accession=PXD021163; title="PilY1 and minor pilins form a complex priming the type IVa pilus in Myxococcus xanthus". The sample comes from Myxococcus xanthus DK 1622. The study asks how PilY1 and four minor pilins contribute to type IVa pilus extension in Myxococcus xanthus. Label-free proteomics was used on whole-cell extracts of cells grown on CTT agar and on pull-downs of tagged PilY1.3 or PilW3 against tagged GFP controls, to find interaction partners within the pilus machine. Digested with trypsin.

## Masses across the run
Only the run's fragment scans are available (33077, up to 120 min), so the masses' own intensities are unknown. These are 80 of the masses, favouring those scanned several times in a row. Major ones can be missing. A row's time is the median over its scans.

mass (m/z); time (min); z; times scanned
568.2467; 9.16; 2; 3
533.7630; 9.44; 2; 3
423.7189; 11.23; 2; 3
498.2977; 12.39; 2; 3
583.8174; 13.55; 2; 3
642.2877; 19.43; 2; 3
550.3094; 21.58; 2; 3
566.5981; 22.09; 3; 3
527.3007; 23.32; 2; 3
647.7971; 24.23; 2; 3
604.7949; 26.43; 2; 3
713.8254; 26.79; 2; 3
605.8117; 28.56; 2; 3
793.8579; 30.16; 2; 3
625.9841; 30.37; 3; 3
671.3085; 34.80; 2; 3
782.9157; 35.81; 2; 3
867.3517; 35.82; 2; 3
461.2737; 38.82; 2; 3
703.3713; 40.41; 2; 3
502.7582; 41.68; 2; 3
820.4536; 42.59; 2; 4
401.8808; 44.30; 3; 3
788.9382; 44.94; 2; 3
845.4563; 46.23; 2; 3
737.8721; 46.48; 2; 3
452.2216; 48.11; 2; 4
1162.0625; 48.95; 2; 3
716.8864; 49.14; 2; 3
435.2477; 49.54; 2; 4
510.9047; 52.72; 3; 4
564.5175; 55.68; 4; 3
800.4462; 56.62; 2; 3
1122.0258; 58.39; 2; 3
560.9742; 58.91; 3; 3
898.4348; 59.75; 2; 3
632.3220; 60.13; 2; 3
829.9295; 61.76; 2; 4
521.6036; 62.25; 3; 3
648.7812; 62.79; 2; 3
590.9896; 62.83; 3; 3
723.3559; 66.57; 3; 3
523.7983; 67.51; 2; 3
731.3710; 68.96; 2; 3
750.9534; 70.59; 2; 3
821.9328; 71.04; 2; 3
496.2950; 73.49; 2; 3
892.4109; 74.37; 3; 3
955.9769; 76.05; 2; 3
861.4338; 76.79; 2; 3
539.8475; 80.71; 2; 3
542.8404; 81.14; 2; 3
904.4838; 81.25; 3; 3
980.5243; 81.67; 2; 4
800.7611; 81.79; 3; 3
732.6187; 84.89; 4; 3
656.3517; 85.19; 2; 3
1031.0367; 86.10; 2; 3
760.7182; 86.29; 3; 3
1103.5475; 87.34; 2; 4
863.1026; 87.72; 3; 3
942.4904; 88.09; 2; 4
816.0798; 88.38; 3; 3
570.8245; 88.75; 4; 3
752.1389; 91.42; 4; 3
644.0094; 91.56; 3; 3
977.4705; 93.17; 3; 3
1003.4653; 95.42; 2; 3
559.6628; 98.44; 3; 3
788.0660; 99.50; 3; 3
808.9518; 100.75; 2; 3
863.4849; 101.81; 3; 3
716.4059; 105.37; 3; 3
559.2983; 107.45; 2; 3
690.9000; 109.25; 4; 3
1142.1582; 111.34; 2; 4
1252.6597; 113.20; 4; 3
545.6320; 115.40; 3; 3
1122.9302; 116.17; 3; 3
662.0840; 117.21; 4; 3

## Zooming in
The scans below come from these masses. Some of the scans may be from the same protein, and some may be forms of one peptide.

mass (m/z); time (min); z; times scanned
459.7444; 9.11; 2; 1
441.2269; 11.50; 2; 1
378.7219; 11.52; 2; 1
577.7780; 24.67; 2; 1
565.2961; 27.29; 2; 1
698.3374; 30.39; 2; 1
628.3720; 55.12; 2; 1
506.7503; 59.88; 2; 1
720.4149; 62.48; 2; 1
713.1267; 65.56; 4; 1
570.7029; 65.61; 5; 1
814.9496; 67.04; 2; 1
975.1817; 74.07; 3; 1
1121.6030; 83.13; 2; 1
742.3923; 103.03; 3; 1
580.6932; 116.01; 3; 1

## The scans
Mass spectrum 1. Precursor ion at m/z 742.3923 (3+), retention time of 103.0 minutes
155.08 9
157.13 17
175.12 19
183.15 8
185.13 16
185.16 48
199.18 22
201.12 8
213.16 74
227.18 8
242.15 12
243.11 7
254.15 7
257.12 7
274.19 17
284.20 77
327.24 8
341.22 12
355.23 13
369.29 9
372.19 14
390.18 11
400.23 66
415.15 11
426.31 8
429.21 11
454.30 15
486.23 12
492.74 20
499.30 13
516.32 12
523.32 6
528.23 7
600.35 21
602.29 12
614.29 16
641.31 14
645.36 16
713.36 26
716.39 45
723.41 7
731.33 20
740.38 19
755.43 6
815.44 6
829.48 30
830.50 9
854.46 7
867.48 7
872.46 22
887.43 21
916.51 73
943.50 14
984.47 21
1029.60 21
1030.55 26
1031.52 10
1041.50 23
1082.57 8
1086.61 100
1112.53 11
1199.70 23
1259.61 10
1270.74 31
Marked peaks:
y1	175.12
y4	400.23
y5	499.30
y6	600.35
y8	815.44
y9	872.46
y10	943.50
b3	372.19
b4	429.21
b5	486.23
b6	614.29
b7	713.36
b11	1082.57
internal GGQ	243.11
internal GQA	257.12
internal QVL	341.22
internal FGGQ	390.18
Suggested sequence: (-17.03)-QLFGGQVLGQALSAGSQTVPAGR
Chance of being right: 99%

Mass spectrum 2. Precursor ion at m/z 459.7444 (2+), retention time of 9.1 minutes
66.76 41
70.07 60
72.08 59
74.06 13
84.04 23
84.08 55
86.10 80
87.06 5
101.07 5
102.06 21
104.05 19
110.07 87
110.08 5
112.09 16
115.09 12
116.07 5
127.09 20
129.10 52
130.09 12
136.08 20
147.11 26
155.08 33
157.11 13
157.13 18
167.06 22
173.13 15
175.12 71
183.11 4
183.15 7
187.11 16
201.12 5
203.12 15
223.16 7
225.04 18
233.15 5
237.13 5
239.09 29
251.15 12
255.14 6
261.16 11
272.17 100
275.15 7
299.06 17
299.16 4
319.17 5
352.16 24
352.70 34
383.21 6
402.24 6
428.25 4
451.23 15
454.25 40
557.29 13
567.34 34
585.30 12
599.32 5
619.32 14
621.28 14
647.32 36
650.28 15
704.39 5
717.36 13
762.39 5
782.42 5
Marked peaks:
y1	175.12
y2	272.17
y5	599.32
y6	762.39
b5	647.32
y1-H2O	157.11
y2-NH3	255.14
a5	619.32
prec-NH3²⁺	451.23
immonium P	70.07
immonium T	74.06
immonium E-H2O	84.04
immonium E	102.06
immonium R-NH3	112.09
immonium Y	136.08
Suggested sequence: RYPTEPR
Chance of being right: 98%

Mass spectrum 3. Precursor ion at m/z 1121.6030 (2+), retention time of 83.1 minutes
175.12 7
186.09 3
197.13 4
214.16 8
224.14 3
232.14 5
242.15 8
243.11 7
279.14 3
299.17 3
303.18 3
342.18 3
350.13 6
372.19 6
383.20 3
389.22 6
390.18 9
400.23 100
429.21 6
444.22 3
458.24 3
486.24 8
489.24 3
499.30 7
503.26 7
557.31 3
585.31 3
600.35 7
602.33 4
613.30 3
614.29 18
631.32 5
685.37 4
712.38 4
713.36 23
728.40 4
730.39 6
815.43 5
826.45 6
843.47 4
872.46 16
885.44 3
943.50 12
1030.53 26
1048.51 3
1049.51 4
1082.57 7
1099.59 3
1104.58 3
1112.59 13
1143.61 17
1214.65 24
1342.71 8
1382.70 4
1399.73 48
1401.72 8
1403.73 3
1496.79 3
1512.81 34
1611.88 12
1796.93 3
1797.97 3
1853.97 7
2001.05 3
Relative to scan 1, this peptide measures about 17.04 Da heavier. Shared peaks include scan 1's y1, y4, y5, y6, y8, y9 and y10. Shifted by that mass: scan 1's b3 to 389.22, b5 to 503.26, b6 to 631.32, b7 to 730.39, b11 to 1099.59.
Marked peaks:
y1	175.12
y2	232.14
y3	303.18
y4	400.23
y5	499.30
y6	600.35
y7	728.40
y8	815.43
y9	872.46
y10	943.50
y11	1030.53
y12	1143.61
y13	1214.65
y14	1342.71
y15	1399.73
y16	1512.81
y17	1611.88
y20	1853.97
y21	2001.05
b2	242.15
b3	389.22
b5	503.26
b6	631.32
b7	730.39
b8	843.47
b11	1099.59
y4-NH3	383.20
y15-NH3	1382.70
b2-H2O	224.14
b3-NH3	372.19
b4-NH3	429.21
b5-NH3	486.24
b6-NH3	614.29
b7-H2O	712.38
b7-NH3	713.36
b8-NH3	826.45
b11-NH3	1082.57
b16-H2O	1496.79
a2	214.16
prec-H2O²⁺	1112.59
internal GQ	186.09
internal VP	197.13
internal GGQ	243.11
internal LGQ	299.17
internal GGQV	342.18
internal FGGQ	390.18
Suggested sequence: QLFGGQVLGQALSAGSQTVPAGR
Chance of being right: 99%

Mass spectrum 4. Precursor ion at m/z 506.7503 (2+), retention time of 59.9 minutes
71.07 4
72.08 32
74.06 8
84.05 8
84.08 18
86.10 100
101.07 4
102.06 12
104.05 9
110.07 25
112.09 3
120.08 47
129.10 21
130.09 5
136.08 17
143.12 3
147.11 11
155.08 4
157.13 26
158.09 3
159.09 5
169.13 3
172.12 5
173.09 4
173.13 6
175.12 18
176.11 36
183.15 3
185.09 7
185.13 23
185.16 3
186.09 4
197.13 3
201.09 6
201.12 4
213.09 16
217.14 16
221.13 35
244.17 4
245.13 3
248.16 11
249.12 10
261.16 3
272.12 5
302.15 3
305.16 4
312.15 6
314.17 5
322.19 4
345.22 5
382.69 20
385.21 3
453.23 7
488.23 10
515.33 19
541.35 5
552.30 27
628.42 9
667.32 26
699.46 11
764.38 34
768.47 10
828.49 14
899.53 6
Marked peaks:
y1	175.12
y2	322.19
y3	453.23
y4	552.30
y5	667.32
y6	764.38
y6²⁺	382.69
b2	249.12
y1-NH3	158.09
y2-NH3	305.16
a2	221.13
internal PDV	312.15
immonium V	72.08
immonium T	74.06
immonium M	104.05
immonium R-NH3	112.09
immonium F	120.08
Suggested sequence: FTPDVMFR
Chance of being right: 99%
Probable co-eluting peptide: LAEALGLGLR [z=2] - b2 185.13, y3 345.22, b4 385.21, y5 515.33, y6 628.42, y7 699.46, y8 828.49, y9 899.53

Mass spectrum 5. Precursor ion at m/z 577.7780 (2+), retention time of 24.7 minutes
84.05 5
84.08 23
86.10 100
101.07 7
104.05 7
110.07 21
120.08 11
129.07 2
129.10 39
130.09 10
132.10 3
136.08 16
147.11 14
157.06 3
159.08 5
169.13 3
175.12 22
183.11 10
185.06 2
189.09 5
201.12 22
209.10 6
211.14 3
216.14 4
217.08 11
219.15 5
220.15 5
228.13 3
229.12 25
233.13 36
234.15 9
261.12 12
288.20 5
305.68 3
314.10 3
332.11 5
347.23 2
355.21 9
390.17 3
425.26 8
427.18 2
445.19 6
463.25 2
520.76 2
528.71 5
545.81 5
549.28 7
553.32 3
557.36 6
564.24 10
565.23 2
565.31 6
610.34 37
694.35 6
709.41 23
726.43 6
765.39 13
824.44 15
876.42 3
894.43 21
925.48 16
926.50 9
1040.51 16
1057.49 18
Marked peaks:
y1	175.12
y4	565.31
y5	694.35
y6	765.39
y7	894.43
y8	1057.49
b2	261.12
b3	390.17
y7-H2O	876.42
a2	233.13
immonium E-H2O	84.05
immonium Q	101.07
immonium Y	136.08
Suggested sequence: PYEAEVYQR
Chance of being right: 99%

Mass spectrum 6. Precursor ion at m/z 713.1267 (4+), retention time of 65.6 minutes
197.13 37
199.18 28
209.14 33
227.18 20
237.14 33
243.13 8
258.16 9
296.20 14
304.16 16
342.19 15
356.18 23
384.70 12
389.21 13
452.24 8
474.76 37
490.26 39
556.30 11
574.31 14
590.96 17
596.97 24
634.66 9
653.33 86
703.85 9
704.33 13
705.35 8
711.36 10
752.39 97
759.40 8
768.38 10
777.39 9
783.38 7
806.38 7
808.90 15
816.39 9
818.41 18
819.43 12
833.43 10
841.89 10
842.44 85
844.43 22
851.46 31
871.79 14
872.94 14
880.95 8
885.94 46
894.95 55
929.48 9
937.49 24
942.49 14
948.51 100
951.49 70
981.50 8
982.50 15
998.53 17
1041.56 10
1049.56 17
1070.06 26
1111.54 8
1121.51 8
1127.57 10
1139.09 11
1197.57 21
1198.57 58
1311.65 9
Marked peaks:
y3	389.21
y4	490.26
y5	653.33
y6	752.39
y7	851.46
y8	948.51
y8²⁺	474.76
y18²⁺	1041.56
y19²⁺	1070.06
y20³⁺	759.40
y23³⁺	871.79
b2	237.14
b5	574.31
b6	711.36
b6²⁺	356.18
b7	768.38
b7²⁺	384.70
b14²⁺	808.90
b15²⁺	844.43
b16²⁺	894.95
b16³⁺	596.97
b17²⁺	951.49
b17³⁺	634.66
b19²⁺	1049.56
b5-H2O	556.30
b16-H2O²⁺	885.94
b17-H2O²⁺	942.49
a2	209.14
internal PV	197.13
internal PVV	296.20
Suggested sequence: HVHSLHGYFLRPGDATLPVVYTVDR
Chance of being right: 99%

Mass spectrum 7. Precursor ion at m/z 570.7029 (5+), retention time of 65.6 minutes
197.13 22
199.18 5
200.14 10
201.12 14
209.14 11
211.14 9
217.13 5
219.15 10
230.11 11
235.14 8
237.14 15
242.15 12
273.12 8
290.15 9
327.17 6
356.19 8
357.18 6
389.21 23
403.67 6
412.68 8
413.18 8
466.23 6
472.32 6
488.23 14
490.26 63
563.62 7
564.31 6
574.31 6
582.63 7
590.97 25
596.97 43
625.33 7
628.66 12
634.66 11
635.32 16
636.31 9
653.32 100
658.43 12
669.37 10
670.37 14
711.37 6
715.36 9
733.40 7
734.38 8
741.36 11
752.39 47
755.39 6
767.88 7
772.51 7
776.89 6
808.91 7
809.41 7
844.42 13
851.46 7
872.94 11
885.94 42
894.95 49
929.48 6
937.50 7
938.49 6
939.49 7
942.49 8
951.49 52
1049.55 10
The same neutral mass as scan 6, at another charge and at about the same time. Shared peaks include scan 6's b17²⁺, b17³⁺, b19²⁺, y3, y4, y5, y6 and y7.
Marked peaks:
y2	290.15
y3	389.21
y4	490.26
y5	653.32
y5²⁺	327.17
y6	752.39
y7	851.46
b2	237.14
b5	574.31
b6	711.37
b6²⁺	356.19
b8²⁺	466.23
b14²⁺	808.91
b15²⁺	844.42
b16²⁺	894.95
b16³⁺	596.97
b17²⁺	951.49
b17³⁺	634.66
b19²⁺	1049.55
y2-NH3	273.12
y5-H2O	635.32
y6-H2O	734.38
b16-H2O²⁺	885.94
b17-H2O²⁺	942.49
a2	209.14
internal PV	197.13
internal SL	201.12
internal LP	211.14
b14²⁺+i	809.41
Suggested sequence: HVHSLHGYFLRPGDATLPVVYTVDR
Chance of being right: 99%

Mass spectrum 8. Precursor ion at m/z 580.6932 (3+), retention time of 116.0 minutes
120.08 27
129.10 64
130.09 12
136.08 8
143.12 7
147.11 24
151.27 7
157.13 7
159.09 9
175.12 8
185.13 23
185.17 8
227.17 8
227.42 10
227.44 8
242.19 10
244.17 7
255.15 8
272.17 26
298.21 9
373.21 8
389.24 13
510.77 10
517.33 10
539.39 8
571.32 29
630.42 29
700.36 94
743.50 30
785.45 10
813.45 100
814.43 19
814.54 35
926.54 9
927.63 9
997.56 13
Marked peaks:
y1	147.11
y3	389.24
y4	517.33
y5	630.42
y6	743.50
y7	814.54
y8	927.63
b5	571.32
b6	700.36
b7	813.45
b8	926.54
b9	997.56
y1-H2O	129.10
y1-NH3	130.09
internal LA-CO	157.13
internal LA	185.13
internal LL	227.17
internal LK	242.19
internal LLA	298.21
Suggested sequence: SRVLDELLALLKLEK
Chance of being right: 99%

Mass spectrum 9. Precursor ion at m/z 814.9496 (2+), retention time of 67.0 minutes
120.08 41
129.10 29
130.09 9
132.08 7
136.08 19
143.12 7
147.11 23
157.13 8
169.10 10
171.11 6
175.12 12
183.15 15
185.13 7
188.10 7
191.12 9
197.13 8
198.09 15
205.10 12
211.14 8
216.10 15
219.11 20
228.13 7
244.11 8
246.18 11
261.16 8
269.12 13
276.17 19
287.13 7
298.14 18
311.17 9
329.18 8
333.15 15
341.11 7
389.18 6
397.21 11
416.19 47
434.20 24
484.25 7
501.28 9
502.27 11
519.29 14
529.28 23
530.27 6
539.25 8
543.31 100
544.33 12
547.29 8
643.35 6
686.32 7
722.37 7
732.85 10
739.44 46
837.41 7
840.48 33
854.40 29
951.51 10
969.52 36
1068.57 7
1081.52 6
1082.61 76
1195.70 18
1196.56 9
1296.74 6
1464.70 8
Marked peaks:
y1	147.11
y2	246.18
y5	543.31
y7	739.44
y8	840.48
y9	969.52
y10	1082.61
y11	1195.70
y12	1296.74
b2	219.11
b3	333.15
b4	434.20
b5	547.29
y1-H2O	129.10
y1-NH3	130.09
y9-H2O	951.51
b4-H2O	416.19
b5-H2O	529.28
b6-NH3	643.35
b10-H2O	1068.57
a2	191.12
a5	519.29
internal PA	169.10
internal NT-CO	188.10
internal PV	197.13
internal NT-H2O	198.09
internal NT	216.10
internal ANT-H2O	269.12
internal ANT	287.13
internal PAE	298.14
internal NTI-H2O	311.17
internal NTI	329.18
internal VPAE	397.21
immonium F	120.08
Suggested sequence: FANTIIETPVPAEVK
Chance of being right: 99%
Probable co-eluting peptide: FGVQDNLPAFDYNK [z=2] - b2 205.10, y2 261.16, y4 539.25, y5 686.32, y7 854.40, y10 1196.56

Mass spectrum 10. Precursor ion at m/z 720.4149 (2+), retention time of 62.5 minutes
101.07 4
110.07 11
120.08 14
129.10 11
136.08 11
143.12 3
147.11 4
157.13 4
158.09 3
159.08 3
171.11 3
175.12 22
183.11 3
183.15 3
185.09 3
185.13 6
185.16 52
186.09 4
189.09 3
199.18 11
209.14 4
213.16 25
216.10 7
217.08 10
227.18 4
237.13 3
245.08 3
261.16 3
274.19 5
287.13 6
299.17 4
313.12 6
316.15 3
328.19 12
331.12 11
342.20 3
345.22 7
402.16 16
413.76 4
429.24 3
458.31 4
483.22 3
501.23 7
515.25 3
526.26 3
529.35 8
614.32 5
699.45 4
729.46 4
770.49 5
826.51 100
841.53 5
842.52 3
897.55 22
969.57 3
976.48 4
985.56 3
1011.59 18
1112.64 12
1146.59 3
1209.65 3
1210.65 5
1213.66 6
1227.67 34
Marked peaks:
y1	175.12
y2	274.19
y3	345.22
y4	458.31
y5	529.35
y7	729.46
y8	826.51
y8²⁺	413.76
y9	897.55
y10	1011.59
y11	1112.64
y12	1227.67
b2	213.16
b3	328.19
b4	429.24
b6	614.32
y1-NH3	158.09
y12-NH3	1210.65
b5-NH3	526.26
a2	185.16
internal AV-CO	143.12
internal LA-CO	157.13
internal AV	171.11
internal PS	185.09
internal LA	185.13
internal NA	186.09
internal DT-CO	189.09
internal TN	216.10
internal DT	217.08
internal TNA	287.13
internal DTN-H2O	313.12
internal VDT	316.15
internal DTN	331.12
internal DTNA	402.16
Suggested sequence: IVDTNAPSLALAVR
Chance of being right: 99%

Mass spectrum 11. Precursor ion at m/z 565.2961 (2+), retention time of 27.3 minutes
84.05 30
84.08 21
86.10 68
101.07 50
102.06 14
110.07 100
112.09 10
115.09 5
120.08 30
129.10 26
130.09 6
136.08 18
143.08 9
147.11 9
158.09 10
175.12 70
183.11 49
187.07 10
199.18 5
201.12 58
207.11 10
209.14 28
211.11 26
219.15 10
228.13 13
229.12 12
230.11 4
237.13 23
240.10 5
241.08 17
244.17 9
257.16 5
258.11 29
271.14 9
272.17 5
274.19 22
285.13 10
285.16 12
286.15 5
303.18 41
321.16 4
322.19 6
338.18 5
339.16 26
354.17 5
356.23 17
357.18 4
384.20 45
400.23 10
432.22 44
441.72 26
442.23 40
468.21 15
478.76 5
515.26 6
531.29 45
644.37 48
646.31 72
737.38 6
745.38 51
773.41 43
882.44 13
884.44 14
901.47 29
Marked peaks:
y1	175.12
y2	303.18
y3	432.22
y4	531.29
y5	644.37
y6	773.41
y7	901.47
b2	229.12
b3	357.18
y1-NH3	158.09
y2-NH3	286.15
y7-NH3	884.44
y7-H2O²⁺	442.23
b2-H2O	211.11
b3-H2O	339.16
b4-H2O	468.21
a1	102.06
a2	201.12
internal VQ	228.13
internal QE-CO	230.11
internal QE-H2O	240.10
internal QE	258.11
immonium E-H2O	84.05
immonium L/I	86.10
immonium Q	101.07
immonium R-NH3	112.09
Suggested sequence: EVQELVEQR
Chance of being right: 99%

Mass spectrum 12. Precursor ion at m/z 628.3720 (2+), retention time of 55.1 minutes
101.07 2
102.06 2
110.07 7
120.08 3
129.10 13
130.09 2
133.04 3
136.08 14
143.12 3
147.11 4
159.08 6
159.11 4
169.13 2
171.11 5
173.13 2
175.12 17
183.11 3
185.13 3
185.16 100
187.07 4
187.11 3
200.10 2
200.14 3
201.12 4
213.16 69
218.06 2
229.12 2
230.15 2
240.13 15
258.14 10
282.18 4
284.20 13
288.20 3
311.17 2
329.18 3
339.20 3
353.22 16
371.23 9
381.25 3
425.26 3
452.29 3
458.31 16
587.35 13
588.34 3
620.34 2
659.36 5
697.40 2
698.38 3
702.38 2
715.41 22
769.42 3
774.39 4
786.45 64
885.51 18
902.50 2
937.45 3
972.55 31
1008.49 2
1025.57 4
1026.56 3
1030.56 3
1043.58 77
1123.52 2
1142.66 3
Marked peaks:
y1	175.12
y2	288.20
y4	458.31
y5	587.35
y6	715.41
y7	786.45
y8	885.51
y9	972.55
y10	1043.58
y11	1142.66
b2	213.16
b3	284.20
b4	371.23
y6-H2O	697.40
y6-NH3	698.38
y7-NH3	769.42
y10-H2O	1025.57
y10-NH3	1026.56
b4-H2O	353.22
b5-H2O	452.29
a2	185.16
internal VA-CO	143.12
internal AS	159.08
internal SV-CO	159.11
internal VA	171.11
internal EG	187.07
internal SV	187.11
internal AQ	200.10
internal VAS-H2O	240.13
internal VAS	258.14
internal ASVA	329.18
immonium Q	101.07
immonium E	102.06
Suggested sequence: LVASVAQEGLLR
Chance of being right: 99%

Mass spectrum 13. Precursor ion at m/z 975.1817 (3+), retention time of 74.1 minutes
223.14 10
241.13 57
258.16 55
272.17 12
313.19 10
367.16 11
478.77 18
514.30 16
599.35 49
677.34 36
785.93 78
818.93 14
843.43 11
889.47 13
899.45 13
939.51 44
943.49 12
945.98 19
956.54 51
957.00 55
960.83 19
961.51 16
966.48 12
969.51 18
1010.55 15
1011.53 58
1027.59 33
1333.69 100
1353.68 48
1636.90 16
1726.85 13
Marked peaks:
y2	272.17
y8	956.54
y8²⁺	478.77
y9	1027.59
y9²⁺	514.30
y11²⁺	599.35
y14²⁺	785.93
y17²⁺	957.00
y25²⁺	1333.69
y25³⁺	889.47
b2	258.16
b10	1011.53
b13	1353.68
b13²⁺	677.34
b16	1726.85
b17²⁺	899.45
y8-NH3	939.51
y9-NH3	1010.55
b2-NH3	241.13
prec-NH3³⁺	969.51
Suggested sequence: TRPVVQSGADQVDMLEAVAPGQFVRPR
Chance of being right: 90%

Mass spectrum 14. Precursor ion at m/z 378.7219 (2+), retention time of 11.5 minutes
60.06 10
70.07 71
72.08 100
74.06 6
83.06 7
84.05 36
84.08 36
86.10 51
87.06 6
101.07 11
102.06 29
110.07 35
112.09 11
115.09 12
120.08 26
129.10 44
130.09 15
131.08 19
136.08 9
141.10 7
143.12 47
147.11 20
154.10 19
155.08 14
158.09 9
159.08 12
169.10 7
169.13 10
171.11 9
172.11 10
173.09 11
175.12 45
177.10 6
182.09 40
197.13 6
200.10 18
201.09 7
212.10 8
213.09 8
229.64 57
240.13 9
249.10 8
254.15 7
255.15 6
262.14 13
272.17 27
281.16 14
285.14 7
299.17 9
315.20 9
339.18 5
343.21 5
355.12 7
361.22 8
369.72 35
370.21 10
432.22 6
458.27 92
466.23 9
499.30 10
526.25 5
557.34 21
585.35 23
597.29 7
Marked peaks:
y1	175.12
y3	361.22
y4	458.27
y4²⁺	229.64
y5	557.34
b2	200.10
b3	299.17
y1-NH3	158.09
y3-H2O	343.21
b2-H2O	182.09
b3-H2O	281.16
a1	101.07
a2	172.11
prec-H2O²⁺	369.72
prec-NH3²⁺	370.21
internal AV-CO	143.12
internal VP-CO	169.13
internal AV	171.11
internal VP	197.13
immonium P	70.07
immonium V	72.08
immonium Q-NH3	84.05
immonium R-NH3	112.09
Suggested sequence: QAVPVSR
Chance of being right: 90%

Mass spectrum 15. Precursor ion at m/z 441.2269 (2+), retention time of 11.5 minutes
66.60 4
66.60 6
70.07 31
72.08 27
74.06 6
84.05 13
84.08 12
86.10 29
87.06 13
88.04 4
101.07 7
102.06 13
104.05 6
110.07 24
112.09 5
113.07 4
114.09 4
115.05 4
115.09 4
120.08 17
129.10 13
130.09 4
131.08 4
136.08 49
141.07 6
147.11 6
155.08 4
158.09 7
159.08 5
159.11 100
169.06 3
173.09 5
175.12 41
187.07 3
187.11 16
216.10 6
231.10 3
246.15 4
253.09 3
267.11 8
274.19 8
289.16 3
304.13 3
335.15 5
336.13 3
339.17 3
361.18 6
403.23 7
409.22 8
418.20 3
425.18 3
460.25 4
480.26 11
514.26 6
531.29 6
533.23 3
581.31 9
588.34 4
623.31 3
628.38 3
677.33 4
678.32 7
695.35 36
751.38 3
Marked peaks:
y1	175.12
y2	246.15
y3	409.22
y4	480.26
y5	581.31
y6	695.35
b2	187.11
y1-NH3	158.09
y6-H2O	677.33
y6-NH3	678.32
y6-H2O²⁺	339.17
a2	159.11
internal TA-H2O	155.08
internal TA	173.09
internal NT	216.10
immonium V	72.08
immonium T	74.06
immonium N	87.06
immonium R-NH3	112.09
immonium Y	136.08
Suggested sequence: SVNTAYAR
Chance of being right: 99%

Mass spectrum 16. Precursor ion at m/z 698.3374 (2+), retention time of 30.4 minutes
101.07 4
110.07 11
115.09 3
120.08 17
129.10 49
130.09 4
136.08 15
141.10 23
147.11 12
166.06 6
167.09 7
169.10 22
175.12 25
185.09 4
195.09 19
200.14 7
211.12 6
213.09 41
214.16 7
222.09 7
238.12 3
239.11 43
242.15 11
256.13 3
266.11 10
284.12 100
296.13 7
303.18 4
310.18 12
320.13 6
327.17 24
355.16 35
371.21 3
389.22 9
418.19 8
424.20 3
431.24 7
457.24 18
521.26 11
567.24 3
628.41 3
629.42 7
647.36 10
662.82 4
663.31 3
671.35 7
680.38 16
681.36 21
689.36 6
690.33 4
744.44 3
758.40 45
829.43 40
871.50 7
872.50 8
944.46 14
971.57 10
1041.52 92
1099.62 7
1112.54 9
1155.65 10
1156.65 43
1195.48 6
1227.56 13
Marked peaks:
y1	175.12
y2	303.18
y3	431.24
y6	758.40
y7	829.43
y8	944.46
y9	1041.52
y9²⁺	521.26
y10	1112.54
y11	1227.56
y12²⁺	662.82
b2	169.10
b3	284.12
b4	355.16
b6	567.24
b3-H2O	266.11
a2	141.10
a3	256.13
a4	327.17
internal PD-CO	185.09
internal PD	213.09
immonium Q	101.07
Suggested sequence: APDAPDAPMVQQR
Chance of being right: 99%

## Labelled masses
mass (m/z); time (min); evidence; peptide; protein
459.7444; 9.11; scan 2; RYPTEPR; Tetratricopeptide repeat protein (Q1DB07)
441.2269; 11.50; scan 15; SVNTAYAR; Tetratricopeptide repeat protein (Q1DB07)
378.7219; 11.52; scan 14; QAVPVSR; moeA
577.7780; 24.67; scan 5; PYEAEVYQR; Tetratricopeptide repeat protein (Q1DB07)
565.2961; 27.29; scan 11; EVQELVEQR; Tetratricopeptide repeat protein (Q1DB07)
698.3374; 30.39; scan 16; APDAPDAPMVQQR; Tetratricopeptide repeat protein (Q1DB07)
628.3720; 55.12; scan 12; LVASVAQEGLLR; tesB
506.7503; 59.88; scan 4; FTPDVMFR; Tetratricopeptide repeat protein (Q1DB07)
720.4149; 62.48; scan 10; IVDTNAPSLALAVR; moeA
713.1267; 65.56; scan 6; HVHSLHGYFLRPGDATLPVVYTVDR; tesB
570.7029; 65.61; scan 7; HVHSLHGYFLRPGDATLPVVYTVDR; tesB
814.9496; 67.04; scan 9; FANTIIETPVPAEVK; Tetratricopeptide repeat protein (Q1DB07)
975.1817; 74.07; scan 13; TRPVVQSGADQVDMLEAVAPGQFVRPR; moeA
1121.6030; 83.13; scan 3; QLFGGQVLGQALSAGSQTVPAGR; tesB
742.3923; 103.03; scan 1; (-17.03)-QLFGGQVLGQALSAGSQTVPAGR; tesB
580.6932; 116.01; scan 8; SRVLDELLALLKLEK; tesB

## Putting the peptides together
- Scans 1, 3, 6, 7, 8 and 12: 4 peptides of Acyl-CoA thioesterase 2 (tesB, Q1D5R3). These scans cover residues 2-16, 33-80 and 272-283 of its 289 residues.
- Scans 2, 4, 5, 9, 11, 15 and 16: 7 peptides of Tetratricopeptide repeat protein (MXAN_1922, Q1DB07). These scans cover residues 64-72, 112-126, 347-355, 380-392, 961-968 and 992-1006 of its 1111 residues.
- Scans 10, 13 and 14: 3 peptides of Molybdopterin molybdenumtransferase (moeA, Q1D4N6). These scans cover residues 118-144, 175-181 and 205-218 of its 410 residues.